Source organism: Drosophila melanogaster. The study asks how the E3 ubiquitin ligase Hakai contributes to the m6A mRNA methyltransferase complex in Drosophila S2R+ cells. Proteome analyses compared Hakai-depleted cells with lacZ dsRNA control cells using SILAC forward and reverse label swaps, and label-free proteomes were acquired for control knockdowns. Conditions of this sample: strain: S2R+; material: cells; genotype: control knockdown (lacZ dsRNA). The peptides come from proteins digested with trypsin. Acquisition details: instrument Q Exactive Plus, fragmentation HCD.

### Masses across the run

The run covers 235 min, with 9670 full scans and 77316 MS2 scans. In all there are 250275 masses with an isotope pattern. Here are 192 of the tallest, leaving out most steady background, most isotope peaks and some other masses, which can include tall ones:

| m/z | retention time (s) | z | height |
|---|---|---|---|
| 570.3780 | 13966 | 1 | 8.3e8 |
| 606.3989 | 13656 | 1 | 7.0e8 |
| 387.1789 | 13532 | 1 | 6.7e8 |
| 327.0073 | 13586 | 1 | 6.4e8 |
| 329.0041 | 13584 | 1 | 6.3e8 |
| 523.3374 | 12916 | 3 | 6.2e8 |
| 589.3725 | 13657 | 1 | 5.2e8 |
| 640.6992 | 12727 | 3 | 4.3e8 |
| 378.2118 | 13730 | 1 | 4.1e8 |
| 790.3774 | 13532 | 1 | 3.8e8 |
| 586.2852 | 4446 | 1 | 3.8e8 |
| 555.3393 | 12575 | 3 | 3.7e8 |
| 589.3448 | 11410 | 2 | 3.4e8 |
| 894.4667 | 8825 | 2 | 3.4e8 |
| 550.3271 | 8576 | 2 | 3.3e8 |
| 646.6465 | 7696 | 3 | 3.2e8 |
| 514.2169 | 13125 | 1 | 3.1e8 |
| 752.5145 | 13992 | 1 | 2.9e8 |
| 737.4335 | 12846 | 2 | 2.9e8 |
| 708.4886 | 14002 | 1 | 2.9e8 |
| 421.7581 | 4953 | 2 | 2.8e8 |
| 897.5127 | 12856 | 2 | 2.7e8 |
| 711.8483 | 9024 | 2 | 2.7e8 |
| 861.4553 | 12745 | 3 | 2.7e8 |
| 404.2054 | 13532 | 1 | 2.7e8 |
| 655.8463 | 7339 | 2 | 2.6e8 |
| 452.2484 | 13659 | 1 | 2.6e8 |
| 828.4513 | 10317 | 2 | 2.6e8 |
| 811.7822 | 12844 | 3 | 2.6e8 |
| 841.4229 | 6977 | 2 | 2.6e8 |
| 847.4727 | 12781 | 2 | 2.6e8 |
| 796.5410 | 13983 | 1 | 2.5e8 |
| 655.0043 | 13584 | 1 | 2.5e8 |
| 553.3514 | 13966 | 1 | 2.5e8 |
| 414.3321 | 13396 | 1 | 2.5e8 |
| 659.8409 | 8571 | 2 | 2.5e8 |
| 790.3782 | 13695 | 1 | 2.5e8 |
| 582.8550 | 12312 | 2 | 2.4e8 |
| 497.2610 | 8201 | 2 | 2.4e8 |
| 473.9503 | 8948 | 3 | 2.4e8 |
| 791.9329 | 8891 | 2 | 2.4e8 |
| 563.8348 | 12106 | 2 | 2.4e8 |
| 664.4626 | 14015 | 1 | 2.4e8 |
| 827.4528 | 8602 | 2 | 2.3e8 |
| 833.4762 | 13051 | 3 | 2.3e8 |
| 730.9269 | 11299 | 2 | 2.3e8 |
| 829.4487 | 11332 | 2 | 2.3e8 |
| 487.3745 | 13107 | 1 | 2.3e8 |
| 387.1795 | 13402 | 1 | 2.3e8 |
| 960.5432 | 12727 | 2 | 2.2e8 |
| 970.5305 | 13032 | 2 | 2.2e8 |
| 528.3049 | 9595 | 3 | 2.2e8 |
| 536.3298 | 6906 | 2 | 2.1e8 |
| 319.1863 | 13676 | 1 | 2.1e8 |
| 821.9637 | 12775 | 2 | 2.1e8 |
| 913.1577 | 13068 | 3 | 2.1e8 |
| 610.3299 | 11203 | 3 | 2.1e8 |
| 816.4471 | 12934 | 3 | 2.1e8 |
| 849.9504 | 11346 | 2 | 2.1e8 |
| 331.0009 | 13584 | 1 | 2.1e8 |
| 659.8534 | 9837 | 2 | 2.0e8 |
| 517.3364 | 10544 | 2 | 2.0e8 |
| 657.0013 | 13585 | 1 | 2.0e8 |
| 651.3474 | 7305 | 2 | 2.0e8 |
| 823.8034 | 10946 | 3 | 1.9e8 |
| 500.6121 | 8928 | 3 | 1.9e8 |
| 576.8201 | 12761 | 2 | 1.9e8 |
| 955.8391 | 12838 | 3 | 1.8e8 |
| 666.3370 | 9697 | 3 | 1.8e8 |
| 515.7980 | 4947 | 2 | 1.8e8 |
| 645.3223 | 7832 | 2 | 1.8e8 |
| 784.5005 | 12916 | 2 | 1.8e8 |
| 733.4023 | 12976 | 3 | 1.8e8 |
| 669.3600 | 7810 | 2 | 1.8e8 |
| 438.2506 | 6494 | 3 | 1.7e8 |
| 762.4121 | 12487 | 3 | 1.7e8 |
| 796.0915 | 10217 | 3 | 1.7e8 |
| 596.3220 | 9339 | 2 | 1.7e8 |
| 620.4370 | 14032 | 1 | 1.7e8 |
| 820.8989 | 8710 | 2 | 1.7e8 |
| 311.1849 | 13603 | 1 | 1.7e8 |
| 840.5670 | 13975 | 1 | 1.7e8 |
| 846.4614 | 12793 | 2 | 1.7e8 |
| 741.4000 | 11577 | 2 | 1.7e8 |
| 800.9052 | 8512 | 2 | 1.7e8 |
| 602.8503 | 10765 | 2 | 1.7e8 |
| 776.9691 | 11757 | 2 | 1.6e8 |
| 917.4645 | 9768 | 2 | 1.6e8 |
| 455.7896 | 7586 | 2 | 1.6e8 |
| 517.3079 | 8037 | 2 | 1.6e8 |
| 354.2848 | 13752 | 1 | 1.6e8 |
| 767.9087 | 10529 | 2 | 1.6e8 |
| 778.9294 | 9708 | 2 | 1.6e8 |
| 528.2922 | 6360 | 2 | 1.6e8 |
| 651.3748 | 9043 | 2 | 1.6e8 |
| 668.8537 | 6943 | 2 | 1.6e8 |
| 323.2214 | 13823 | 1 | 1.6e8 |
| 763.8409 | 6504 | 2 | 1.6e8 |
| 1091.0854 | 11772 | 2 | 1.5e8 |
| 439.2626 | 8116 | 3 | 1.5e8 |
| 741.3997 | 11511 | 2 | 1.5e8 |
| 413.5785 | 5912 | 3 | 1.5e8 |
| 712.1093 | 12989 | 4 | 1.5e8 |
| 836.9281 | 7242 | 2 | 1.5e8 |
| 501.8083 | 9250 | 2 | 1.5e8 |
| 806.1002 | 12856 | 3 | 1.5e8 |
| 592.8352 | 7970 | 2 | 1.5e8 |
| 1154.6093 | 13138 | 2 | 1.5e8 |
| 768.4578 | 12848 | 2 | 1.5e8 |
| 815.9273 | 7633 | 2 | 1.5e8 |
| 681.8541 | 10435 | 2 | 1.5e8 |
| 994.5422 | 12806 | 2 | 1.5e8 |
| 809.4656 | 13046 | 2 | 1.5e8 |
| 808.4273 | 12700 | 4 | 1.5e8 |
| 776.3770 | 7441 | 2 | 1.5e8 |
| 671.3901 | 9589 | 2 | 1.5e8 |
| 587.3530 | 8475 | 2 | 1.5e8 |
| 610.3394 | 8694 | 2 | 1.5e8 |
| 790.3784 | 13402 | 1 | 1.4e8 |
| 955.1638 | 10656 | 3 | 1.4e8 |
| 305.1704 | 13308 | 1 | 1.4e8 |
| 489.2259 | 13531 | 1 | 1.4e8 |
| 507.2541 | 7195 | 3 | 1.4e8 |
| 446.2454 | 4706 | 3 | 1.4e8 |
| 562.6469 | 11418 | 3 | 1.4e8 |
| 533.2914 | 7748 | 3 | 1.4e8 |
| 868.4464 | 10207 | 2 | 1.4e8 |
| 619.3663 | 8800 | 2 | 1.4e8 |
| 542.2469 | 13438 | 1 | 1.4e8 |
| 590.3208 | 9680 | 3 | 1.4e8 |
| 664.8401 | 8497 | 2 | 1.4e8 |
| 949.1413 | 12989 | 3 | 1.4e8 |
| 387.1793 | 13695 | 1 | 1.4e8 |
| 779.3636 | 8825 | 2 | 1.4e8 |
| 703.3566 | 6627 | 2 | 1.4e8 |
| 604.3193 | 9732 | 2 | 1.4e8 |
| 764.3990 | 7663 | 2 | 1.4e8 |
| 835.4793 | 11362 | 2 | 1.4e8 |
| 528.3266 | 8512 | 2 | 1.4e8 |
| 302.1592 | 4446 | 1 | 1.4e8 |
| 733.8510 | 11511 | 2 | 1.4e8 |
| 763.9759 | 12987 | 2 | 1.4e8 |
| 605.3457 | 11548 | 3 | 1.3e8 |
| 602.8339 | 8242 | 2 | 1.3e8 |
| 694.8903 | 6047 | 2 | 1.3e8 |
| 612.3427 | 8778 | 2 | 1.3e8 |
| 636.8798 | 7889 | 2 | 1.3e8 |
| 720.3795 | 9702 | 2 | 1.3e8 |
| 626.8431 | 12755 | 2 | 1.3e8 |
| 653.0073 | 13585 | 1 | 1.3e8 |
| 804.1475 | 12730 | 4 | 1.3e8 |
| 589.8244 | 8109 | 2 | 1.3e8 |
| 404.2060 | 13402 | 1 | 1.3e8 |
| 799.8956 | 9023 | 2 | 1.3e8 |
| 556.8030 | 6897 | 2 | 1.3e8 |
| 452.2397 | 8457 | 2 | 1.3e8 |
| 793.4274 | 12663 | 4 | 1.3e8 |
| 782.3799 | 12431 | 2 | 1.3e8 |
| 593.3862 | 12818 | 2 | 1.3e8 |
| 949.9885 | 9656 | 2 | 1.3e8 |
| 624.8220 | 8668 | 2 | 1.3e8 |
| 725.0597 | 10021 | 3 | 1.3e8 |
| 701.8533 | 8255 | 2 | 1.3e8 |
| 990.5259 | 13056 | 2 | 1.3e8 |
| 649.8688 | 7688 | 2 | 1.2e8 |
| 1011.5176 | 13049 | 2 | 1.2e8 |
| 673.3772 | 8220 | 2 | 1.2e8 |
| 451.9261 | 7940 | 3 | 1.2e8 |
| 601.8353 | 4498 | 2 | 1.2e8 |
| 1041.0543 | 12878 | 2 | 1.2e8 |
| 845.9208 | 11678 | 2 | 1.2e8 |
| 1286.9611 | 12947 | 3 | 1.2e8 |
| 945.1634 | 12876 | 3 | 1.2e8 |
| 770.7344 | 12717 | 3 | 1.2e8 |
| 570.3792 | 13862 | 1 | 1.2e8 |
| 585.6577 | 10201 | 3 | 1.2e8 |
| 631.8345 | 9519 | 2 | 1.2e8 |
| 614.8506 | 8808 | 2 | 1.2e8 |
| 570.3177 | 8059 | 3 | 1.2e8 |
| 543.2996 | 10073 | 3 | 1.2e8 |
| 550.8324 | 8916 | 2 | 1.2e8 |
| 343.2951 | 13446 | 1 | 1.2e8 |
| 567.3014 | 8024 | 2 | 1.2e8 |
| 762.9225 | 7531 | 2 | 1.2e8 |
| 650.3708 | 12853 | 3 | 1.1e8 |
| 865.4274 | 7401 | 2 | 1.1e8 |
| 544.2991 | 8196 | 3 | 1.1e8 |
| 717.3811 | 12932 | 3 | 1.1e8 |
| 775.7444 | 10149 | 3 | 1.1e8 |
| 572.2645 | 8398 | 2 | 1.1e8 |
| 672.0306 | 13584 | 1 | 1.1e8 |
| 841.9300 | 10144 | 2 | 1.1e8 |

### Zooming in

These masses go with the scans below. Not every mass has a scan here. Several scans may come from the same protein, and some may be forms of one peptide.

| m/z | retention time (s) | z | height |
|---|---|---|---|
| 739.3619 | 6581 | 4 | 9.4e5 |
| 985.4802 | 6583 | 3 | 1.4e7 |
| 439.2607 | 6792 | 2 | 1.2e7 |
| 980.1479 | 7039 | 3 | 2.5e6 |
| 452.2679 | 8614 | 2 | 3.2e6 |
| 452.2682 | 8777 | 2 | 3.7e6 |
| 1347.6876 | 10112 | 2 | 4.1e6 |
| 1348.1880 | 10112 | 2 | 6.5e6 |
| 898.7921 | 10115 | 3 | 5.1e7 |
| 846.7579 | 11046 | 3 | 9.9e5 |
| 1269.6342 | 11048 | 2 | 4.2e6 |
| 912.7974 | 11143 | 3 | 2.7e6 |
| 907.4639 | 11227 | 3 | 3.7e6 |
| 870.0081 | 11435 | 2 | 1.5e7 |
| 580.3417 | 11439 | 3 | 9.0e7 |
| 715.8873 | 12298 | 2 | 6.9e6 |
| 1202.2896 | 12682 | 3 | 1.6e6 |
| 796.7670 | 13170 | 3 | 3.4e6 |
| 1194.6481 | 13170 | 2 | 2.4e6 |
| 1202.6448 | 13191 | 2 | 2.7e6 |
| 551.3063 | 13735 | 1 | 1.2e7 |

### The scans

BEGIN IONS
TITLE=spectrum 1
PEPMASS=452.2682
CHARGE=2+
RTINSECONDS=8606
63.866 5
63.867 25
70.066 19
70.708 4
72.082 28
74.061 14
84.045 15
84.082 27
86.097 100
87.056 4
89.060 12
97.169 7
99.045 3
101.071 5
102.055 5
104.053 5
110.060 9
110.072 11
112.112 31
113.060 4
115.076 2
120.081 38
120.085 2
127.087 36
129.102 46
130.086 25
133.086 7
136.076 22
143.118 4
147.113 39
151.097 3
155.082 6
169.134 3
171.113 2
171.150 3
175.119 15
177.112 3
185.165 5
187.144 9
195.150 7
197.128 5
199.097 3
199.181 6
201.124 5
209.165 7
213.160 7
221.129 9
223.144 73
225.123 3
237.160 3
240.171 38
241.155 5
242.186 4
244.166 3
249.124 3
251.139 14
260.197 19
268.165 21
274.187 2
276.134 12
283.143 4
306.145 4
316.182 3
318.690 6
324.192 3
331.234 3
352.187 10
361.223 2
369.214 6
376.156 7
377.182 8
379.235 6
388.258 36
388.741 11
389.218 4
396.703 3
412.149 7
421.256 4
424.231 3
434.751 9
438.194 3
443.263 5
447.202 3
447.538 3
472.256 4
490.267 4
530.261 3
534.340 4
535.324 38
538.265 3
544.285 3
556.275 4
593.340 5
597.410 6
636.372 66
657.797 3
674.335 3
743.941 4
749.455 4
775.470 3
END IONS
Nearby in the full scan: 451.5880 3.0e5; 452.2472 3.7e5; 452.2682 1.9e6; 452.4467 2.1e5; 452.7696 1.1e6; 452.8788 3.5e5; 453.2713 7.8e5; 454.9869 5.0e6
Top hit: [Delta:H(2)C(2)]-QLTFGALK [85%]; alternatively none of these [15%]
Protein: Fatty acid synthase (FASN1, B7Z001)
Peak assignments: 74.06 [imm. T] | 84.05 [imm. Q-NH3] | 84.08 [imm. K-NH3] | 86.10 [imm. L/I] | 101.07 [imm. Q] | 120.08 [imm. F] | 127.09 [a1] | 129.10 [y1-H2O] | 130.09 [y1-NH3] | 147.11 [y1] | 155.08 [b1] | 221.13 [int TF-CO] | 240.17 [a2] | 242.19 [y2-H2O] | 249.12 [int TF] | 251.14 [b2-NH3] | 260.20 [y2] | 268.17 [b2] | 276.13 [int FGA] | 306.15 [int TFG] | 318.69 [y6 2+] | 331.23 [y3] | 352.19 [b3-NH3] | 369.21 [b3] | 377.18 [int TFGA] | 388.26 [y4] | 389.22 [int FGAL] | 443.26 [precursor-H2O 2+] | 535.32 [y5] | 556.28 [b5-NH3] | 636.37 [y6] | 749.46 [y7]

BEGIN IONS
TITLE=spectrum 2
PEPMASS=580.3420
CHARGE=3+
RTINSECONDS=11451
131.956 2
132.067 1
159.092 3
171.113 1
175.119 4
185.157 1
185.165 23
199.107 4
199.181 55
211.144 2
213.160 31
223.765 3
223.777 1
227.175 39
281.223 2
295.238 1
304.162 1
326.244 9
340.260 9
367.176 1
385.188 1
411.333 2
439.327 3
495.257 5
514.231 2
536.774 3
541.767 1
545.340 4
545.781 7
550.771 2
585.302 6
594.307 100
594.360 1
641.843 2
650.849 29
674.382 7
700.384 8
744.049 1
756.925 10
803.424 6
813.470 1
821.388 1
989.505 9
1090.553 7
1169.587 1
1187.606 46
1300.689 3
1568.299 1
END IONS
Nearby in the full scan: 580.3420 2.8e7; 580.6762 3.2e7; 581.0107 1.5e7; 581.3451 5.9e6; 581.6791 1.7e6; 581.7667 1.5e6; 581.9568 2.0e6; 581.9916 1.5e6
Top hit: LLIVIPTWEEKLER [99%]
Protein: Fatty acid synthase (FASN1, B7Z001)
Peak assignments: 159.09 [imm. W] | 171.11 [int PT-CO] | 175.12 [y1] | 185.17 [int IV-CO] | 199.11 [int PT] | 199.18 [a2] | 211.14 [int IP] | 213.16 [int IV] | 227.18 [b2] | 304.16 [y2] | 326.24 [int LIV] | 340.26 [b3] | 367.18 [int PTW-H2O] | 385.19 [int PTW] | 411.33 [a4] | 439.33 [b4] | 495.26 [y7 2+] | 514.23 [int PTWE] | 536.77 [y8-H2O 2+] | 545.34 [y4] | 545.78 [y8 2+] | 585.30 [y9-H2O 2+] | 594.31 [y9 2+] | 641.84 [y10-H2O 2+] | 650.85 [y10 2+] | 674.38 [y5] | 700.38 [y11 2+] | 756.93 [y12 2+] | 803.42 [y6] | 813.47 [y13 2+] | 989.51 [y7] | 1090.55 [y8] | 1169.59 [y9-H2O] | 1187.61 [y9] | 1300.69 [y10]

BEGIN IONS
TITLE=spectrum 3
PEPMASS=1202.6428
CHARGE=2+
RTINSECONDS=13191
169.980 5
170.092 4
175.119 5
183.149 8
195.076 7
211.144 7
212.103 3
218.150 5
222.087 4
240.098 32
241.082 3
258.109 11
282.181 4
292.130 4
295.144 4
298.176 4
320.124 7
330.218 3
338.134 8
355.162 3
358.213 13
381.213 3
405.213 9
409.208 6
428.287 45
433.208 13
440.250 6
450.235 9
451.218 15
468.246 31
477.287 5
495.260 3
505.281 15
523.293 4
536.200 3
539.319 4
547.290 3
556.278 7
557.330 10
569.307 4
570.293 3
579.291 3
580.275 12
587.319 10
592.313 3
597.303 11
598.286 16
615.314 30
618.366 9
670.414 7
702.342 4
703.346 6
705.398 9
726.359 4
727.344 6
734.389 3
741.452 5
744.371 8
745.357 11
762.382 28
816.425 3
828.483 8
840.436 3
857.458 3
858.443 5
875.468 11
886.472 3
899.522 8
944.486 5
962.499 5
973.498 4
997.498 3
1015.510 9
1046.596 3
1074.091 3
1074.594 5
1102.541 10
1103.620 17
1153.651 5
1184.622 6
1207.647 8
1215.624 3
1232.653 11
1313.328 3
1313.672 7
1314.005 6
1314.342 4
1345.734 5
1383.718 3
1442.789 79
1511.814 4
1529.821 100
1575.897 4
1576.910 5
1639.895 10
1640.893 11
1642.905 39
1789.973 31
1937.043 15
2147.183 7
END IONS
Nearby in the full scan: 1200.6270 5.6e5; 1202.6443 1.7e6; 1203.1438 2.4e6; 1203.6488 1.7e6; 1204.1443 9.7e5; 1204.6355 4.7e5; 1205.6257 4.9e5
Top hit: [Acetyl]-QSPIFFISPIEGFASALEPLAK [40%]; alternatively none of these [60%]
Protein: Fatty acid synthase (FASN1, B7Z001), if the peptide is right
Peak assignments: 183.15 [int PI-CO] | 211.14 [int PI] | 218.15 [y2] | 240.10 [b2-H2O] | 241.08 [b2-NH3] | 258.11 [b2] | 282.18 [int PLA] | 295.14 [int FF] | 298.18 [int SPI] | 338.13 [b3-NH3] | 355.16 [b3] | 358.21 [int PIF] | 428.29 [y4] | 440.25 [a4] | 450.24 [b4-H2O] | 451.22 [b4-NH3] | 468.25 [b4] | 495.26 [int FFIS] | 505.28 [int PIFF] | 539.32 [y5-H2O] | 557.33 [y5] | 587.32 [a5] | 597.30 [b5-H2O] | 598.29 [b5-NH3] | 615.31 [b5] | 618.37 [int PIFFI] | 670.41 [y6] | 705.40 [int PIFFIS] | 734.39 [a6] | 741.45 [y7] | 744.37 [b6-H2O] | 745.36 [b6-NH3] | 762.38 [b6] | 828.48 [y8] | 857.46 [b7-H2O] | 858.44 [b7-NH3] | 875.47 [b7] | 899.52 [y9] | 944.49 [b8-H2O] | 962.50 [b8] | 1046.60 [y10] | 1074.09 [y20 2+] | 1074.59 [y20 2+ M+1] | 1103.62 [y11] | 1215.62 [y12-NH3] | 1232.65 [y12] | 1345.73 [y13] | 1442.79 [y14] | 1511.81 [y15-H2O] | 1529.82 [y15] | 1642.91 [y16] | 1789.97 [y17] | 1937.04 [y18] | 2147.18 [y20]

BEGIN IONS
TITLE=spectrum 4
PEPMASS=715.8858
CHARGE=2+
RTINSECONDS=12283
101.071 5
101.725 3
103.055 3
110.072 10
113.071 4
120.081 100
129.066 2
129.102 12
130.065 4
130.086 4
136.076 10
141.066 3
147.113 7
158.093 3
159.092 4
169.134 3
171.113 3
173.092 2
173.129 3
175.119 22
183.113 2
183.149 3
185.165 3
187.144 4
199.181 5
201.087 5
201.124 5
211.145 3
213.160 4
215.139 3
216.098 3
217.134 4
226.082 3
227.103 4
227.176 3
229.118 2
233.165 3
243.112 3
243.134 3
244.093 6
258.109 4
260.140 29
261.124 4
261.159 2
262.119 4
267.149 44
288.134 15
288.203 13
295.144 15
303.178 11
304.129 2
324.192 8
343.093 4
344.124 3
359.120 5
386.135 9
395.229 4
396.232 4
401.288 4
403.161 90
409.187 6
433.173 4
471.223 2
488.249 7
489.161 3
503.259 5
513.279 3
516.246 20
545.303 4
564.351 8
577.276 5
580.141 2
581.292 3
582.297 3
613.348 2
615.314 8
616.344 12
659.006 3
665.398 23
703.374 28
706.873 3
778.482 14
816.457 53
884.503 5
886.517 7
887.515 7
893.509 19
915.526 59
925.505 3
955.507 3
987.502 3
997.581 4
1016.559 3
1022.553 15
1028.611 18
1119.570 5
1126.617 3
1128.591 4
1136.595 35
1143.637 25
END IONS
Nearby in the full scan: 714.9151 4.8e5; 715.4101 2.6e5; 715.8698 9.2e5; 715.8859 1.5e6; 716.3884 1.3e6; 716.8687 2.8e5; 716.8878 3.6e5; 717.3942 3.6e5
Top hit: [Delta:H(2)C(2)]-NFDIVLSAQEIR [90%]
Protein: Fatty acid synthase (FASN1, B7Z001)
Peak assignments: 101.07 [imm. Q] | 113.07 [a1] | 120.08 [imm. F] | 141.07 [b1] | 158.09 [y1-NH3] | 173.13 [int LS-CO] | 175.12 [y1] | 183.11 [int LS-H2O] | 185.17 [int IV-CO] | 201.12 [int LS] | 213.16 [int IV] | 215.14 [int EI-CO] | 229.12 [int DI] | 243.13 [int EI] | 258.11 [int QE] | 260.14 [a2] | 288.13 [b2] | 288.20 [y2] | 386.14 [b3-NH3] | 403.16 [b3] | 488.25 [a4] | 516.25 [b4] | 545.30 [y4] | 615.31 [b5] | 616.34 [y5] | 703.37 [y6] | 816.46 [y7] | 915.53 [y8] | 1028.61 [y9] | 1126.62 [y10-NH3] | 1143.64 [y10]

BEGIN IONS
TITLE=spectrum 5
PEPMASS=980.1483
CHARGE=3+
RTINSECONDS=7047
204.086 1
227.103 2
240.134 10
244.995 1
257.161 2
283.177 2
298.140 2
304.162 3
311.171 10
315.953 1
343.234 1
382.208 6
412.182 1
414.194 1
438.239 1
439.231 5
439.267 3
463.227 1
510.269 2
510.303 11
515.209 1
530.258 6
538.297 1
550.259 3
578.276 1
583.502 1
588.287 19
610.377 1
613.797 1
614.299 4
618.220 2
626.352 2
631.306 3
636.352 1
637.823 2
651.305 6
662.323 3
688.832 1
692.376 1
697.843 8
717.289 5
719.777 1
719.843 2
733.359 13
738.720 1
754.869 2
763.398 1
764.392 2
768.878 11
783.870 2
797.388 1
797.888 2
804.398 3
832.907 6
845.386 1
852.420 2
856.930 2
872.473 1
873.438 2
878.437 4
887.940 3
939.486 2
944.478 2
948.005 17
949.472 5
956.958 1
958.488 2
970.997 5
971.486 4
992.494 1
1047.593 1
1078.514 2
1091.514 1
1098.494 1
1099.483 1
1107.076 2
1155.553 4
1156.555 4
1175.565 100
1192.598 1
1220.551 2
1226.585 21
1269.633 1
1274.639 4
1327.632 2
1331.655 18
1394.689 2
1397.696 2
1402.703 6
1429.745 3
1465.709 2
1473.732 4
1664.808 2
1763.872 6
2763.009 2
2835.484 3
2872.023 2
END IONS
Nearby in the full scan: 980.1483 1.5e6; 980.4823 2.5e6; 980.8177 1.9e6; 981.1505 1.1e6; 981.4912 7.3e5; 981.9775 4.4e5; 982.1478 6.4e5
Top hit: AMDGGADVKPAAAAPAAAAGVPEANITSGGSSR [99%]
Protein: Fatty acid synthase (FASN1, B7Z001)
Peak assignments: 227.10 [int PE] | 240.13 [int PAA] | 298.14 [int PEA] | 311.17 [int PAAA] | 382.21 [int PAAAA] | 412.18 [int PEAN] | 414.19 [b9-H2O 2+] | 439.23 [int PAAAAG] | 463.23 [y5] | 550.26 [y6] | 578.28 [b13 2+] | 588.29 [y12 2+] | 613.80 [b14 2+] | 618.22 [b7] | 637.82 [y13 2+] | 651.31 [y7] | 662.32 [b15 2+] | 688.83 [b16-H2O 2+] | 697.84 [b16 2+] | 717.29 [b8] | 733.36 [b17 2+] | 764.39 [y8] | 768.88 [b18 2+] | 804.40 [b19 2+] | 832.91 [b20 2+] | 845.39 [b9] | 856.93 [y19 2+] | 873.44 [b21-H2O 2+] | 878.44 [y9] | 949.47 [y10] | 1078.51 [y11] | 1155.55 [b13] | 1156.56 [b13 M+1] | 1175.57 [y12] | 1226.59 [b14] | 1274.64 [y13] | 1331.66 [y14] | 1394.69 [b16] | 1402.70 [y15] | 1465.71 [b17] | 1473.73 [y16] | 1664.81 [b20] | 1763.87 [b21]

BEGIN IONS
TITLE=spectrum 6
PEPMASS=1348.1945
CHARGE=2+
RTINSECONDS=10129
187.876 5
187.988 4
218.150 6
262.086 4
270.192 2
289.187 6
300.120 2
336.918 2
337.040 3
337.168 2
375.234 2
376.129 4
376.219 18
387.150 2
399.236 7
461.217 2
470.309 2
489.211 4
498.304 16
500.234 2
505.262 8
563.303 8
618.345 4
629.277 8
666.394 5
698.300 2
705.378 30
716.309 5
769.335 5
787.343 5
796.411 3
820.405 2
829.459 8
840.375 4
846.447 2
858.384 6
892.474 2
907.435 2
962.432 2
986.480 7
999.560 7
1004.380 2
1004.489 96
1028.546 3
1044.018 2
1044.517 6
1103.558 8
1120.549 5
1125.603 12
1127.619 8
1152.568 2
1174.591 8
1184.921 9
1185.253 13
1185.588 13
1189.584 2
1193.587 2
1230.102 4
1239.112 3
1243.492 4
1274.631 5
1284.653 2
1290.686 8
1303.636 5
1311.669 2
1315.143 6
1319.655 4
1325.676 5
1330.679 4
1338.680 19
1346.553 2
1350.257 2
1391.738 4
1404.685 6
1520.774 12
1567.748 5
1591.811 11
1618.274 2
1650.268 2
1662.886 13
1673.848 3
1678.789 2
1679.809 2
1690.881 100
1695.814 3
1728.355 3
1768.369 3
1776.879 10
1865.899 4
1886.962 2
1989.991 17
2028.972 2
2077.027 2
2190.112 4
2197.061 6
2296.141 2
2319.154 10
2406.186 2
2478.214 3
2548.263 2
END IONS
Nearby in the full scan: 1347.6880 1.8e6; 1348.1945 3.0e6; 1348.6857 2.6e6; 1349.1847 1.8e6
Top hit: RLEVPAYGLQYTEAVPSDSLESAAK selected as M+1 [90%]
Protein: Fatty acid synthase (FASN1, B7Z001)
Peak assignments: 218.15 [y2] | 270.19 [b2] | 289.19 [y3] | 300.12 [int PSD] | 376.22 [y4] | 387.15 [int PSDS] | 399.24 [b3] | 470.31 [a4] | 498.30 [b4] | 500.23 [int PSDSL] | 505.26 [y5] | 618.35 [y6] | 629.28 [int PSDSLE] | 666.39 [b6] | 705.38 [y7] | 796.41 [b14 2+] | 820.41 [y8] | 829.46 [b7] | 907.44 [y9] | 986.48 [y10-H2O] | 999.56 [b9] | 1004.49 [y10] | 1103.56 [y11] | 1127.62 [b10] | 1174.59 [y12] | 1230.10 [b23-H2O 2+] | 1239.11 [b23 2+] | 1274.63 [b24 2+] | 1290.69 [b11] | 1303.64 [y13] | 1338.68 [precursor-H2O 2+] | 1391.74 [b12] | 1404.69 [y14] | 1520.77 [b13] | 1567.75 [y15] | 1591.81 [b14] | 1662.89 [a15] | 1673.85 [b15-NH3] | 1678.79 [y16-NH3] | 1690.88 [b15] | 1695.81 [y16] | 1865.90 [y18] | 1989.99 [b18] | 2028.97 [y19] | 2077.03 [b19] | 2190.11 [b20] | 2197.06 [y21] | 2296.14 [y22] | 2319.15 [b21] | 2406.19 [b22] | 2548.26 [b24]

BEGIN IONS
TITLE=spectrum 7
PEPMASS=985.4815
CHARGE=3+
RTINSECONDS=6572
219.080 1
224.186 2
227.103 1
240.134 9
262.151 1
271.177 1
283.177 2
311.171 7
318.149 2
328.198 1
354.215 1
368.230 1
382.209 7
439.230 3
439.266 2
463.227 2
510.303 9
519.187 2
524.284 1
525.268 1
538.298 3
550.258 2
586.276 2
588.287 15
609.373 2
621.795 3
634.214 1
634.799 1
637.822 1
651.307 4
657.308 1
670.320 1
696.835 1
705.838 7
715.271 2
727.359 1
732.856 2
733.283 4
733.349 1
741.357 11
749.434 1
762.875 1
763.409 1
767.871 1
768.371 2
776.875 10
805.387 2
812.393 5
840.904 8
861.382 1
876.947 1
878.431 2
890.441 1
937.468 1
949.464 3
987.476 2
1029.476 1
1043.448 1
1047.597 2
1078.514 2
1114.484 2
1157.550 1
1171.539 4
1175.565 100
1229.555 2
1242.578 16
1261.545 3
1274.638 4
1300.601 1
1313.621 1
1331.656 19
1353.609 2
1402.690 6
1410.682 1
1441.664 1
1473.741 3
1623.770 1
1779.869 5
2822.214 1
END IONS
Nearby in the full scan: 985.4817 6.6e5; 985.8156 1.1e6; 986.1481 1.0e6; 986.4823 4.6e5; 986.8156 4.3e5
Relative to scan 5, the neutral mass is about 16.00 Da heavier. The peaks in common include that scan's y11, y12, y12 2+, y13, y13 2+, y14, y15 and y16. Moved by the same mass, divided by the ion's charge: scan 5's b7 to 634.21, b8 to 733.28, b9 to 861.38, b13 to 1171.54, b13 2+ to 586.28.
Top hit: AM[Oxidation]DGGADVKPAAAAPAAAAGVPEANITSGGSSR [99%]
Protein: Fatty acid synthase (FASN1, B7Z001)
Peak assignments: 219.08 [b2] | 227.10 [int PE] | 240.13 [int PAA] | 262.15 [y2] | 311.17 [int PAAA] | 368.23 [int KPAA] | 382.21 [int PAAAA] | 439.23 [int PAAAAG] | 463.23 [y5] | 519.19 [b6] | 525.27 [int PEANI] | 550.26 [y6] | 586.28 [b13 2+] | 588.29 [y12 2+] | 621.80 [b14 2+] | 634.21 [b7] | 637.82 [y13 2+] | 651.31 [y7] | 670.32 [b15 2+] | 696.84 [b16-H2O 2+] | 705.84 [b16 2+] | 715.27 [b8-H2O] | 733.28 [b8] | 741.36 [b17 2+] | 767.87 [b18-H2O 2+] | 768.37 [b18-H2O 2+ M+1] | 776.88 [b18 2+] | 812.39 [b19 2+] | 840.90 [b20 2+] | 861.38 [b9] | 878.43 [y9] | 890.44 [b21 2+] | 949.46 [y10] | 1029.48 [b11] | 1078.51 [y11] | 1157.55 [y12-H2O] | 1171.54 [b13] | 1175.57 [y12] | 1242.58 [b14] | 1274.64 [y13] | 1331.66 [y14] | 1402.69 [y15] | 1410.68 [b16] | 1473.74 [y16] | 1623.77 [b19] | 1779.87 [b21]

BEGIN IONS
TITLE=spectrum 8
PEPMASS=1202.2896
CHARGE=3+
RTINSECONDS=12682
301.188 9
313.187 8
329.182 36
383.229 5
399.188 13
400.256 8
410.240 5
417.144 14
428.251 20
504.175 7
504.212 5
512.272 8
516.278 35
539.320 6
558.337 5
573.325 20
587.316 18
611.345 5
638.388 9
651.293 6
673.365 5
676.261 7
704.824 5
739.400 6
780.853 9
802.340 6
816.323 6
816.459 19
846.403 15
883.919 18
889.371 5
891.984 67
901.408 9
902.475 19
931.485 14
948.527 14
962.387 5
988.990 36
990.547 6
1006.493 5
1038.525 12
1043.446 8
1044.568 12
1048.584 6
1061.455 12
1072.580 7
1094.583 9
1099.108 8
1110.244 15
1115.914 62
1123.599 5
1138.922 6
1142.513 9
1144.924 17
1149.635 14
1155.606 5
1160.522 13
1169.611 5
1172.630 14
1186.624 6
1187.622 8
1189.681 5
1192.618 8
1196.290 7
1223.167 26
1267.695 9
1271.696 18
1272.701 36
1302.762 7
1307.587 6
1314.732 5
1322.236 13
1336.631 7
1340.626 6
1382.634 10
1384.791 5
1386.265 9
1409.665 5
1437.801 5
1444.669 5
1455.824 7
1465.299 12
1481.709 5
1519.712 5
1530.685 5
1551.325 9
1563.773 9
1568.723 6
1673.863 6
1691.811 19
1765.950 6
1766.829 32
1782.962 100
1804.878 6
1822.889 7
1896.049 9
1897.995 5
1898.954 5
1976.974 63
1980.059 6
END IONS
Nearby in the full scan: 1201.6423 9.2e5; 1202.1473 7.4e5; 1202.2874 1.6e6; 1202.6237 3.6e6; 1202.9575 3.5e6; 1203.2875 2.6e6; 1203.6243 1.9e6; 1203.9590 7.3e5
Top hit: TASPM[Oxidation]GDGTQVVFTTSLIPTEAIVQLDTKAPANSK [99%]
Protein: Fatty acid synthase (FASN1, B7Z001)
Peak assignments: 301.19 [int TKA] | 329.18 [int TQV] | 399.19 [int PTEA] | 417.14 [int PM[Oxidation]GD] | 428.25 [int TQVV] | 504.21 [b5] | 512.27 [int PTEAI] | 516.28 [y5] | 587.32 [y6] | 676.26 [b7] | 816.32 [b9-H2O] | 816.46 [y8] | 891.98 [y17 2+] | 931.49 [y9] | 948.53 [y18 2+] | 962.39 [b10] | 1043.45 [b11-H2O] | 1044.57 [y10] | 1048.58 [y20 2+] | 1061.46 [b11] | 1099.11 [y21 2+] | 1115.91 [y32 3+] | 1142.51 [b12-H2O] | 1144.92 [y33 3+] | 1149.64 [y22 2+] | 1155.61 [y11-NH3] | 1160.52 [b12] | 1172.63 [y11] | 1196.29 [precursor-H2O 3+] | 1223.17 [y23 2+] | 1271.70 [y12] | 1272.70 [y24 2+] | 1307.59 [b13] | 1322.24 [y25 2+] | 1384.79 [y13] | 1386.27 [y26 2+] | 1437.80 [y14-H2O] | 1455.82 [y14] | 1465.30 [y28 2+] | 1551.33 [y30 2+] | 1765.95 [y17-NH3] | 1782.96 [y17] | 1804.88 [b18-H2O] | 1822.89 [b18] | 1896.05 [y18]

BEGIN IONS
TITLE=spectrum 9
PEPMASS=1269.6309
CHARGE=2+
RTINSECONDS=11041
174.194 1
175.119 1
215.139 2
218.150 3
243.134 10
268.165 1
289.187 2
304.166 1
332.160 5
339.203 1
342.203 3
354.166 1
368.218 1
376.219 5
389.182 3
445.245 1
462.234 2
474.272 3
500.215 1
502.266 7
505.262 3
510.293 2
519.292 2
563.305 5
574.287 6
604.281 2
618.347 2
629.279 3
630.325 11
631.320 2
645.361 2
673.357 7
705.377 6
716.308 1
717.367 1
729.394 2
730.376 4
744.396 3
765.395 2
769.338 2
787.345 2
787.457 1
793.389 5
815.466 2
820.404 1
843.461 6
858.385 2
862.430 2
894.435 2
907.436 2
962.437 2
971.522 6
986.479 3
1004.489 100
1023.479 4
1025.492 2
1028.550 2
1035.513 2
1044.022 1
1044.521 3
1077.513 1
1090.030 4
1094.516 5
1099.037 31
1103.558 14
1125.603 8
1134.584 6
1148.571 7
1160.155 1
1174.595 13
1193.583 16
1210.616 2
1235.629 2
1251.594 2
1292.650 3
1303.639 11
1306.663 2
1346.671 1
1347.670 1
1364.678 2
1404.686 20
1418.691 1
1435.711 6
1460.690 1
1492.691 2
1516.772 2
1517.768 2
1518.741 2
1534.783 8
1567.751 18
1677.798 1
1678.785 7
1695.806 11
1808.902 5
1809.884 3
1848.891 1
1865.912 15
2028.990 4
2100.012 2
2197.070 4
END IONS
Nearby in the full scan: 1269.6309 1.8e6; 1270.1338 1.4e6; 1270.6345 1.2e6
Top hit: LEVPAYGLQYTEAVPSDSLESAAK [99%]
Protein: Fatty acid synthase (FASN1, B7Z001)
Peak assignments: 215.14 [a2] | 218.15 [y2] | 243.13 [b2] | 268.17 [int VPA] | 289.19 [y3] | 332.16 [int PAY] | 342.20 [b3] | 376.22 [y4] | 389.18 [int PAYG] | 462.23 [int YGLQ] | 502.27 [int PAYGL] | 505.26 [y5] | 510.29 [b5] | 618.35 [y6] | 629.28 [int PSDSLE] | 630.33 [int PAYGLQ] | 645.36 [a6] | 673.36 [b6] | 705.38 [y7] | 730.38 [b7] | 815.47 [a8] | 820.40 [y8] | 843.46 [b8] | 907.44 [y9] | 971.52 [b9] | 986.48 [y10-H2O] | 1004.49 [y10] | 1090.03 [y21-H2O 2+] | 1099.04 [y21 2+] | 1103.56 [y11] | 1134.58 [b10] | 1148.57 [y22 2+] | 1174.60 [y12] | 1235.63 [b11] | 1303.64 [y13] | 1346.67 [b12-H2O] | 1347.67 [b12-H2O M+1] | 1364.68 [b12] | 1404.69 [y14] | 1418.69 [b13-NH3] | 1435.71 [b13] | 1516.77 [b14-H2O] | 1517.77 [b14-H2O M+1] | 1534.78 [b14] | 1567.75 [y15] | 1677.80 [y16-H2O] | 1678.79 [y16-NH3] | 1695.81 [y16] | 1808.90 [y17] | 1848.89 [y18-NH3] | 1865.91 [y18] | 2028.99 [y19] | 2100.01 [y20] | 2197.07 [y21]

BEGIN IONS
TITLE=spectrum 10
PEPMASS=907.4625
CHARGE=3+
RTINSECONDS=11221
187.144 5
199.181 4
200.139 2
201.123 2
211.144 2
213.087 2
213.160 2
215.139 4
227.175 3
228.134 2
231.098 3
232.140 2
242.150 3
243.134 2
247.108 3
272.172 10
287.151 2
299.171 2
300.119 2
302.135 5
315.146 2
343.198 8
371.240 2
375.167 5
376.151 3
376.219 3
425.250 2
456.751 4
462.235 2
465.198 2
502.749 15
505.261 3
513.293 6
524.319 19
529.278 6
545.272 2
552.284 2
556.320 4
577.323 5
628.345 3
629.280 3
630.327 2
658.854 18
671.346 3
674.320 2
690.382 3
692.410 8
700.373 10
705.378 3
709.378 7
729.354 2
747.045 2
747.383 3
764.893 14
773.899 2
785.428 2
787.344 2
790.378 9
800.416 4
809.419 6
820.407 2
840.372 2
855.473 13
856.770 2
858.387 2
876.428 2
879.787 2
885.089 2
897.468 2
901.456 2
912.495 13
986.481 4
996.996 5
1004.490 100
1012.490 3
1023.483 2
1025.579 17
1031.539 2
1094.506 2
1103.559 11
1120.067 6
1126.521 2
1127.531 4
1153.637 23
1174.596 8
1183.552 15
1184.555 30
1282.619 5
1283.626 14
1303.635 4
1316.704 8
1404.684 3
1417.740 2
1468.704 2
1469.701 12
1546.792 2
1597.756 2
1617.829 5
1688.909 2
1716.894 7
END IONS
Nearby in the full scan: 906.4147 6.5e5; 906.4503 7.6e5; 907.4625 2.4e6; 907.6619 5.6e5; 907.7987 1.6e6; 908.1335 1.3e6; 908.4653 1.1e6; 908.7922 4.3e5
Relative to scan 9, this peptide measures about 182.12 Da heavier. Recurring here: that scan's y5, y7, y8, y10, y11, y12, y13 and y14. Shifted by that mass: that scan's b2 to 425.25 (b3 here), b3 to 524.32 (b4 here), b5 to 692.41 (b6 here), b6 to 855.47 (b7 here), b7 to 912.50 (b8 here).
Top hit: [Delta:H(2)C(2)]-RLEVPAYGLQYTEAVPSDSLESAAK [50%]; alternatively none of these [50%]
Protein: Fatty acid synthase (FASN1, B7Z001), if the peptide is right
Peak assignments: 200.14 [y2-H2O] | 201.12 [y2-NH3] | 213.09 [int TE-H2O] | 215.14 [int LE-CO] | 231.10 [int TE] | 242.15 [int LQ] | 243.13 [int LE] | 299.17 [int GLQ] | 300.12 [int PSD] | 302.14 [int TEA] | 376.22 [y4] | 425.25 [b3] | 456.75 [b8 2+] | 462.24 [int YGLQ] | 465.20 [int YTEA] | 502.75 [y10 2+] | 505.26 [y5] | 513.29 [b9 2+] | 524.32 [b4] | 552.28 [y11 2+] | 577.32 [b10 2+] | 629.28 [int PSDSLE] | 630.33 [int PAYGLQ] | 658.85 [b11 2+] | 692.41 [b6] | 700.37 [b12-H2O 2+] | 705.38 [y7] | 709.38 [b12 2+] | 764.89 [b13-H2O 2+] | 773.90 [b13 2+] | 800.42 [b14-H2O 2+] | 809.42 [b14 2+] | 820.41 [y8] | 855.47 [b7] | 901.46 [precursor-H2O 3+] | 912.50 [b8] | 986.48 [y10-H2O] | 1004.49 [y10] | 1025.58 [b9] | 1103.56 [y11] | 1153.64 [b10] | 1174.60 [y12] | 1303.64 [y13] | 1316.70 [b11] | 1404.68 [y14] | 1417.74 [b12] | 1546.79 [b13] | 1617.83 [b14] | 1688.91 [a15] | 1716.89 [b15]

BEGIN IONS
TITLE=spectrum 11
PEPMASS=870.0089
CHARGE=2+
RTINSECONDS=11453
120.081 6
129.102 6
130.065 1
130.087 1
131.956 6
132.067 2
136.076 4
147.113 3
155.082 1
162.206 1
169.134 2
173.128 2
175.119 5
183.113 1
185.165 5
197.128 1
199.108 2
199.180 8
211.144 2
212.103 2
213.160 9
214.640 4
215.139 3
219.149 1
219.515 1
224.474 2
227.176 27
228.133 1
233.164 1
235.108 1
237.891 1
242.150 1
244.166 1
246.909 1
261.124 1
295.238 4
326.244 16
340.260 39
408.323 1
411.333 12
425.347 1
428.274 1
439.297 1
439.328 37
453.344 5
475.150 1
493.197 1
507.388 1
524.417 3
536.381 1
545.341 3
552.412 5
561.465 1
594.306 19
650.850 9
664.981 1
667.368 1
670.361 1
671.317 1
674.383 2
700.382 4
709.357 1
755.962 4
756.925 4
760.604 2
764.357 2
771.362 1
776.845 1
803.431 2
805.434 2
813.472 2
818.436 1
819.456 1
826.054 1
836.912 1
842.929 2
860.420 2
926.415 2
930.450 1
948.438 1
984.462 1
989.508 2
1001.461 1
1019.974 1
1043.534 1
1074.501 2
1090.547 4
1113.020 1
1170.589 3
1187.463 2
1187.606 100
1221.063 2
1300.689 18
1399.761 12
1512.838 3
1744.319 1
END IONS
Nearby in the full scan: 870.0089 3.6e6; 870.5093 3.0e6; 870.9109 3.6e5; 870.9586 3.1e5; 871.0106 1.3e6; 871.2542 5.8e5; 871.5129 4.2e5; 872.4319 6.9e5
The same neutral mass as scan 2, at another charge and at about the same time. Shared peaks include scan 2's y8, y9, y9 2+, y10, y10 2+, y11 2+, y12 2+ and y13 2+.
Top hit: LLIVIPTWEEKLER [99%]
Protein: Fatty acid synthase (FASN1, B7Z001)
Peak assignments: 175.12 [y1] | 185.17 [int IV-CO] | 199.11 [int PT] | 199.18 [a2] | 211.14 [int IP] | 213.16 [int IV] | 227.18 [b2] | 326.24 [int LIV] | 340.26 [b3] | 411.33 [a4] | 439.33 [b4] | 524.42 [a5] | 545.34 [y4] | 552.41 [b5] | 594.31 [y9 2+] | 650.85 [y10 2+] | 674.38 [y5] | 700.38 [y11 2+] | 756.93 [y12 2+] | 803.43 [y6] | 813.47 [y13 2+] | 989.51 [y7] | 1090.55 [y8] | 1170.59 [y9-NH3] | 1187.61 [y9] | 1300.69 [y10] | 1399.76 [y11] | 1512.84 [y12]

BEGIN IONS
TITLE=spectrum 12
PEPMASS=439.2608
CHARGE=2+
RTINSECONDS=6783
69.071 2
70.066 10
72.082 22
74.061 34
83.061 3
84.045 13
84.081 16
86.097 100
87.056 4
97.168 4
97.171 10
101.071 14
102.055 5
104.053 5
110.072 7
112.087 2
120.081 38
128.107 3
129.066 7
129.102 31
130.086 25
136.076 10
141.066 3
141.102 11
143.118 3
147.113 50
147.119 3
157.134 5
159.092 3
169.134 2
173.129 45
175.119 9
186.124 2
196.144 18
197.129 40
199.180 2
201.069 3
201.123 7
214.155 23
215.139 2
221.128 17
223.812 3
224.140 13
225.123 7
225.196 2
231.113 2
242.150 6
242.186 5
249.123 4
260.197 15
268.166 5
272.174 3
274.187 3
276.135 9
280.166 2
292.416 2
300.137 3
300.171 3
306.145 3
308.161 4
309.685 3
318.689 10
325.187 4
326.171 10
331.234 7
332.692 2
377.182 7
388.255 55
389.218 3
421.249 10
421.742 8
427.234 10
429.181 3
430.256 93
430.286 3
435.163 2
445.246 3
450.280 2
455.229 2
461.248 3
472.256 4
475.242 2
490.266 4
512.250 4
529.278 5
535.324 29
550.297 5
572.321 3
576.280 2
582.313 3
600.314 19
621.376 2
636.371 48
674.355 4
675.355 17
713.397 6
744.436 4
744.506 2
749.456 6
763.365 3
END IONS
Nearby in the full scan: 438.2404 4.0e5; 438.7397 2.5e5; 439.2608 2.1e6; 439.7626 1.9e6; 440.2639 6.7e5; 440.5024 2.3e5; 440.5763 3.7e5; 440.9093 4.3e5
Against scan 1, this peptide measures about 26.01 Da lighter. Recurring here: that scan's y1, y2, y3, y4, y5, y6, y6 2+ and y7. Moved by the same mass: that scan's b2 to 242.15.
Top hit: QLTFGALK [99%]
Protein: Fatty acid synthase (FASN1, B7Z001)
Peak assignments: 74.06 [imm. T] | 84.05 [imm. Q-NH3] | 84.08 [imm. K-NH3] | 86.10 [imm. L/I] | 101.07 [a1] | 120.08 [imm. F] | 129.07 [int GA] | 129.10 [y1-H2O] | 130.09 [y1-NH3] | 147.11 [y1] | 197.13 [int LT-H2O] | 214.16 [a2] | 215.14 [int LT] | 221.13 [int TF-CO] | 224.14 [b2-H2O] | 225.12 [b2-NH3] | 231.11 [int TF-H2O] | 242.15 [b2] | 242.19 [y2-H2O] | 249.12 [int TF] | 260.20 [y2] | 268.17 [y5 2+] | 276.14 [int FGA] | 306.15 [int TFG] | 309.69 [y6-H2O 2+] | 318.69 [y6 2+] | 325.19 [b3-H2O] | 326.17 [b3-NH3] | 331.23 [y3] | 377.18 [int TFGA] | 388.26 [y4] | 389.22 [int FGAL] | 430.26 [precursor-H2O 2+] | 472.26 [b4-H2O] | 490.27 [b4] | 529.28 [b5-H2O] | 535.32 [y5] | 600.31 [b6-H2O] | 636.37 [y6] | 713.40 [b7-H2O] | 749.46 [y7]

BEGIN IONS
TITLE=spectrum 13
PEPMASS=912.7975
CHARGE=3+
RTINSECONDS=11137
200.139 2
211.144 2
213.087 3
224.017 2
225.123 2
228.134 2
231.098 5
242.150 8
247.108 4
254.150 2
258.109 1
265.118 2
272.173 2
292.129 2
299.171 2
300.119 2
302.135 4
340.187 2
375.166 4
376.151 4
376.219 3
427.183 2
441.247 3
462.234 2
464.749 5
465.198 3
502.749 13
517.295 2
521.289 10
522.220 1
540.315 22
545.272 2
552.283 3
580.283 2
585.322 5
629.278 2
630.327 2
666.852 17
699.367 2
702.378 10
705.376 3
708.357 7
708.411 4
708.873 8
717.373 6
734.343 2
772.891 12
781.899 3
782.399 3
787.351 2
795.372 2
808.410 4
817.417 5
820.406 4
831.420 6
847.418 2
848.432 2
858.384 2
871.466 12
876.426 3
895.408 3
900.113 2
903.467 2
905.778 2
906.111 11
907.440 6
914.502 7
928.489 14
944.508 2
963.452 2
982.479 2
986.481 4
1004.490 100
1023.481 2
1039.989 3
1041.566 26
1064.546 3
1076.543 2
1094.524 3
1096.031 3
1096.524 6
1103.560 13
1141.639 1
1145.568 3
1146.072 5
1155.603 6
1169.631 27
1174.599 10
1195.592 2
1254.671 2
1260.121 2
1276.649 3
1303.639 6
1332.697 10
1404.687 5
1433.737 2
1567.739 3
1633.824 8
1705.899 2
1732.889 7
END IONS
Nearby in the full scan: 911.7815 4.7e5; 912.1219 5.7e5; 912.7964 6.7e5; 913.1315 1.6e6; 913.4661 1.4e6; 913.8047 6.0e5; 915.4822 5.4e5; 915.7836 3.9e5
Top hit: [Acetyl]-RLEVPAYGLQYTEAVPSDSLESAAK [50%]; alternatively none of these [50%]
Protein: Fatty acid synthase (FASN1, B7Z001), if the peptide is right
Peak assignments: 200.14 [y2-H2O] | 213.09 [int TE-H2O] | 231.10 [int TE] | 242.15 [int LQ] | 247.11 [int YT-H2O] | 265.12 [int YT] | 292.13 [int QY] | 299.17 [int GLQ] | 300.12 [int PSD] | 302.14 [int TEA] | 376.22 [y4] | 441.25 [b3] | 462.23 [int YGLQ] | 464.75 [b8 2+] | 465.20 [int YTEA] | 502.75 [y10 2+] | 521.29 [b9 2+] | 522.22 [int QYTE] | 540.32 [b4] | 552.28 [y11 2+] | 585.32 [b10 2+] | 629.28 [int PSDSLE] | 630.33 [int PAYGLQ] | 666.85 [b11 2+] | 705.38 [y7] | 708.41 [b6] | 717.37 [b12 2+] | 772.89 [b13-H2O 2+] | 781.90 [b13 2+] | 782.40 [b13 2+ M+1] | 808.41 [b14-H2O 2+] | 817.42 [b14 2+] | 820.41 [y8] | 871.47 [b7] | 907.44 [y9] | 928.49 [b8] | 986.48 [y10-H2O] | 1004.49 [y10] | 1041.57 [b9] | 1103.56 [y11] | 1141.64 [a10] | 1169.63 [b10] | 1174.60 [y12] | 1260.12 [b23 2+] | 1303.64 [y13] | 1332.70 [b11] | 1404.69 [y14] | 1433.74 [b12] | 1567.74 [y15] | 1633.82 [b14] | 1732.89 [b15]

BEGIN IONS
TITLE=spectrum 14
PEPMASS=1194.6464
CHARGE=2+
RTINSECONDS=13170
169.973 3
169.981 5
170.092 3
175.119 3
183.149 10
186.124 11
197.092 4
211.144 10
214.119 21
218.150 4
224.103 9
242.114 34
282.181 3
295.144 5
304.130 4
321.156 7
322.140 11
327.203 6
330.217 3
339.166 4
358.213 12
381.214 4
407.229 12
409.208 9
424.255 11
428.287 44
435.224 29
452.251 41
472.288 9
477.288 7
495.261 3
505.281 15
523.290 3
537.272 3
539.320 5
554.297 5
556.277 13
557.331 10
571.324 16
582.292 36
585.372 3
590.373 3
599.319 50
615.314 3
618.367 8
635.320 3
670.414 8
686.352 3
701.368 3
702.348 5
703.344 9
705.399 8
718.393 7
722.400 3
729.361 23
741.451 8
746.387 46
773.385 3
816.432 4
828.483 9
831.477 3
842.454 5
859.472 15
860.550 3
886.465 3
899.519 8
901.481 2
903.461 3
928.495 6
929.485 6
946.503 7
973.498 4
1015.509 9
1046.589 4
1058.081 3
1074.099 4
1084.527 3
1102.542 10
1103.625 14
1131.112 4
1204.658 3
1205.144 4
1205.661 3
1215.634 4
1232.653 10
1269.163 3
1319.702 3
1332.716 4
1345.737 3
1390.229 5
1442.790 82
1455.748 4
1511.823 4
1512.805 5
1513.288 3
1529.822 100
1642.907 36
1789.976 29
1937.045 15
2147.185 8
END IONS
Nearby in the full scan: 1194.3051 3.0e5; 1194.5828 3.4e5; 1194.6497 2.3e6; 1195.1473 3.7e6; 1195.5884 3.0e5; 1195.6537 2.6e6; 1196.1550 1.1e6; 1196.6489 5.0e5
Top hit: [Delta:H(2)C(2)]-QSPIFFISPIEGFASALEPLAK [90%]
Protein: Fatty acid synthase (FASN1, B7Z001)
Peak assignments: 183.15 [int PI-CO] | 211.14 [int PI] | 214.12 [a2] | 218.15 [y2] | 224.10 [b2-H2O] | 242.11 [b2] | 282.18 [int PLA] | 295.14 [int FF] | 321.16 [b3-H2O] | 322.14 [b3-NH3] | 339.17 [b3] | 358.21 [int PIF] | 424.26 [a4] | 428.29 [y4] | 435.22 [b4-NH3] | 452.25 [b4] | 495.26 [int FFIS] | 505.28 [int PIFF] | 539.32 [y5-H2O] | 557.33 [y5] | 571.32 [a5] | 582.29 [b5-NH3] | 599.32 [b5] | 615.31 [int PIEGFA] | 618.37 [int PIFFI] | 670.41 [y6] | 705.40 [int PIFFIS] | 718.39 [a6] | 729.36 [b6-NH3] | 741.45 [y7] | 746.39 [b6] | 828.48 [y8] | 831.48 [a7] | 859.47 [b7] | 899.52 [y9] | 928.50 [b8-H2O] | 929.49 [b8-NH3] | 946.50 [b8] | 1046.59 [y10] | 1074.10 [y20 2+] | 1215.63 [y12-NH3] | 1232.65 [y12] | 1345.74 [y13] | 1442.79 [y14] | 1511.82 [y15-H2O] | 1512.81 [y15-NH3] | 1529.82 [y15] | 1642.91 [y16] | 1789.98 [y17] | 1937.05 [y18] | 2147.19 [y20]

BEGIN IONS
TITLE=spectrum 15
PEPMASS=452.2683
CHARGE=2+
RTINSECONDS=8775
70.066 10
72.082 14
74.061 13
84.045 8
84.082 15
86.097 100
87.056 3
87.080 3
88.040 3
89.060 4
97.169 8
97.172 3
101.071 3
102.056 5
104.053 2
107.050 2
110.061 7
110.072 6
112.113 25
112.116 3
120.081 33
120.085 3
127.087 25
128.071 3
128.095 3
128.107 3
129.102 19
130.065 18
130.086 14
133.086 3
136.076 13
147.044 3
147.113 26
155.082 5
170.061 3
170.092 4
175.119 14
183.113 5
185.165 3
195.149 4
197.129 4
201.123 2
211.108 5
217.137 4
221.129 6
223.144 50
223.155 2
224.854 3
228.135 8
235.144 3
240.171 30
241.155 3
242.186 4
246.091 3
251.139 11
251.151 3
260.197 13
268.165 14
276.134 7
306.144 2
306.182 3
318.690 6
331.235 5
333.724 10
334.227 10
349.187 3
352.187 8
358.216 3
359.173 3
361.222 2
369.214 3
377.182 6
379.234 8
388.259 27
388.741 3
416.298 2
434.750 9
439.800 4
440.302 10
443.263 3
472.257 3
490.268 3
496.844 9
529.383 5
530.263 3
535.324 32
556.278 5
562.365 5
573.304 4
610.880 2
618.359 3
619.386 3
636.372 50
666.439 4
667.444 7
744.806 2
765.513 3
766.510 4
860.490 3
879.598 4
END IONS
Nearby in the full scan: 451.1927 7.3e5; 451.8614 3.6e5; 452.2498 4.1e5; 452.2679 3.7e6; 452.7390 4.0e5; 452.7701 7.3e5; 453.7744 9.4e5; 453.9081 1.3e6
Same precursor as scan 1, but 3 min later. Shared peaks include scan 1's b3, y1, y2, y3, y4, y5, y6 and y6 2+.
Top hit: [Delta:H(2)C(2)]-QLTFGALK [90%]
Protein: Fatty acid synthase (FASN1, B7Z001)
Peak assignments: 74.06 [imm. T] | 84.05 [imm. Q-NH3] | 84.08 [imm. K-NH3] | 86.10 [imm. L/I] | 101.07 [imm. Q] | 120.08 [imm. F] | 127.09 [a1] | 129.10 [y1-H2O] | 130.09 [y1-NH3] | 147.11 [y1] | 155.08 [b1] | 240.17 [a2] | 242.19 [y2-H2O] | 251.14 [b2-NH3] | 260.20 [y2] | 268.17 [b2] | 276.13 [int FGA] | 306.14 [int TFG] | 318.69 [y6 2+] | 331.24 [y3] | 352.19 [b3-NH3] | 369.21 [b3] | 377.18 [int TFGA] | 388.26 [y4] | 443.26 [precursor-H2O 2+] | 535.32 [y5] | 556.28 [b5-NH3] | 573.30 [b5] | 618.36 [y6-H2O] | 636.37 [y6]

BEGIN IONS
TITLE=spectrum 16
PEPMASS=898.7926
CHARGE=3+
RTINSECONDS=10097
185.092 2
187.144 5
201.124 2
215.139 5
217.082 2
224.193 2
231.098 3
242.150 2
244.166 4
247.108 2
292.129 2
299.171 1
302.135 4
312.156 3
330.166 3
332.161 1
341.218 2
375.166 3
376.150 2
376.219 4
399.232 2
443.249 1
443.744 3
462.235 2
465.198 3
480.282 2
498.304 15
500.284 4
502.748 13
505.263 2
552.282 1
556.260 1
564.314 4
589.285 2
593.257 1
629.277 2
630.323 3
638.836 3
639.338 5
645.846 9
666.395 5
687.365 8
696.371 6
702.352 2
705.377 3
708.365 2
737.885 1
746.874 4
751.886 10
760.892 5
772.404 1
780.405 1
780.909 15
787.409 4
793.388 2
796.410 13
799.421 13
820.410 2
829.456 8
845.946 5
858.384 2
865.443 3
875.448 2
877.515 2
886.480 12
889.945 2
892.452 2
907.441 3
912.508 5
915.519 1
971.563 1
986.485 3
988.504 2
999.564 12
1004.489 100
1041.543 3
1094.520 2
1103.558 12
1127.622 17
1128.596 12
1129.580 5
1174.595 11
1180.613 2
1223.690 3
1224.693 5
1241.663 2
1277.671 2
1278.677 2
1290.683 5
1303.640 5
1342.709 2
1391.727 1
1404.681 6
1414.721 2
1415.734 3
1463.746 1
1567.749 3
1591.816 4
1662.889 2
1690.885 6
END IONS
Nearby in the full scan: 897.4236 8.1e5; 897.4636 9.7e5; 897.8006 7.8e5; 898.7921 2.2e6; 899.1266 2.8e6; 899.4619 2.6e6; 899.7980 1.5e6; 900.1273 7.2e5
Against scan 9, the neutral mass is about 156.11 Da heavier. The peaks in common include that scan's y8, y9, y10, y11, y12, y13, y14 and y15. Shifted by that mass: scan 9's b3 to 498.30 (b4 here), b5 to 666.40 (b6 here), b6 to 829.46 (b7 here), b7 to 886.48 (b8 here), b8 to 999.56 (b9 here).
Top hit: RLEVPAYGLQYTEAVPSDSLESAAK [99%]
Protein: Fatty acid synthase (FASN1, B7Z001)
Peak assignments: 185.09 [int PS] | 201.12 [y2-NH3] | 217.08 [int ES] | 231.10 [int TE] | 242.15 [int LQ] | 292.13 [int QY] | 299.17 [int GLQ] | 302.14 [int TEA] | 312.16 [int SLE-H2O] | 330.17 [int SLE] | 332.16 [int PAY] | 376.22 [y4] | 399.23 [b3] | 443.74 [b8 2+] | 462.24 [int YGLQ] | 465.20 [int YTEA] | 498.30 [b4] | 500.28 [b9 2+] | 502.75 [y10 2+] | 505.26 [y5] | 552.28 [y11 2+] | 564.31 [b10 2+] | 629.28 [int PSDSLE] | 630.32 [int PAYGLQ] | 645.85 [b11 2+] | 666.40 [b6] | 687.37 [y7-H2O] | 696.37 [b12 2+] | 705.38 [y7] | 751.89 [b13-H2O 2+] | 760.89 [b13 2+] | 787.41 [b14-H2O 2+] | 796.41 [b14 2+] | 820.41 [y8] | 829.46 [b7] | 845.95 [b15 2+] | 886.48 [b8] | 907.44 [y9] | 971.56 [a9] | 986.49 [y10-H2O] | 999.56 [b9] | 1004.49 [y10] | 1103.56 [y11] | 1127.62 [b10] | 1174.60 [y12] | 1290.68 [b11] | 1303.64 [y13] | 1391.73 [b12] | 1404.68 [y14] | 1567.75 [y15] | 1591.82 [b14] | 1662.89 [a15] | 1690.89 [b15]

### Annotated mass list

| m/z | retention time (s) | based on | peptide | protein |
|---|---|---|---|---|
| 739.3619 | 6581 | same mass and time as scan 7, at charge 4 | AM[Oxidation]DGGADVKPAAAAPAAAAGVPEANITSGGSSR | FASN1 |
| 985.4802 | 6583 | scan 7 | AM[Oxidation]DGGADVKPAAAAPAAAAGVPEANITSGGSSR | FASN1 |
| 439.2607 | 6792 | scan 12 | QLTFGALK | FASN1 |
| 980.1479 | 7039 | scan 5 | AMDGGADVKPAAAAPAAAAGVPEANITSGGSSR | FASN1 |
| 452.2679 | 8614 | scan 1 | [Delta:H(2)C(2)]-QLTFGALK | FASN1 |
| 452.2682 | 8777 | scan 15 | [Delta:H(2)C(2)]-QLTFGALK | FASN1 |
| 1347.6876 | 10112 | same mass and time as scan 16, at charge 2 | RLEVPAYGLQYTEAVPSDSLESAAK | FASN1 |
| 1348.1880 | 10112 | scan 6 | RLEVPAYGLQYTEAVPSDSLESAAK selected as M+1 | FASN1 |
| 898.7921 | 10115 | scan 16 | RLEVPAYGLQYTEAVPSDSLESAAK | FASN1 |
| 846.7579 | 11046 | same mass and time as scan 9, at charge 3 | LEVPAYGLQYTEAVPSDSLESAAK | FASN1 |
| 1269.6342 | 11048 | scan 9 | LEVPAYGLQYTEAVPSDSLESAAK | FASN1 |
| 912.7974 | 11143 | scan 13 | [Acetyl]-RLEVPAYGLQYTEAVPSDSLESAAK (only a guess) | FASN1, if the peptide is right |
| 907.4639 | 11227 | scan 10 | [Delta:H(2)C(2)]-RLEVPAYGLQYTEAVPSDSLESAAK (uncertain) | FASN1, if the peptide is right |
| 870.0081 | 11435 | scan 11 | LLIVIPTWEEKLER | FASN1 |
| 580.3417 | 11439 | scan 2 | LLIVIPTWEEKLER | FASN1 |
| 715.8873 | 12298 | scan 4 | [Delta:H(2)C(2)]-NFDIVLSAQEIR | FASN1 |
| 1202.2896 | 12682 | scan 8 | TASPM[Oxidation]GDGTQVVFTTSLIPTEAIVQLDTKAPANSK | FASN1 |
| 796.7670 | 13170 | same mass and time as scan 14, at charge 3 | [Delta:H(2)C(2)]-QSPIFFISPIEGFASALEPLAK | FASN1 |
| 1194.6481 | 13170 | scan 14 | [Delta:H(2)C(2)]-QSPIFFISPIEGFASALEPLAK | FASN1 |
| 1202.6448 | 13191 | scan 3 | [Acetyl]-QSPIFFISPIEGFASALEPLAK (only a guess) | FASN1, if the peptide is right |
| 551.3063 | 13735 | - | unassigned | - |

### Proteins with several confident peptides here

- Scans 1, 2, 4, 5, 6, 7, 8, 9, 11, 12, 14, 15 and 16: 8 peptides of Fatty acid synthase (FASN1, B7Z001). These scans cover residues 2196-2330 and 2427-2440 of its 2540 residues. Scans 3, 10 and 13 may belong here too.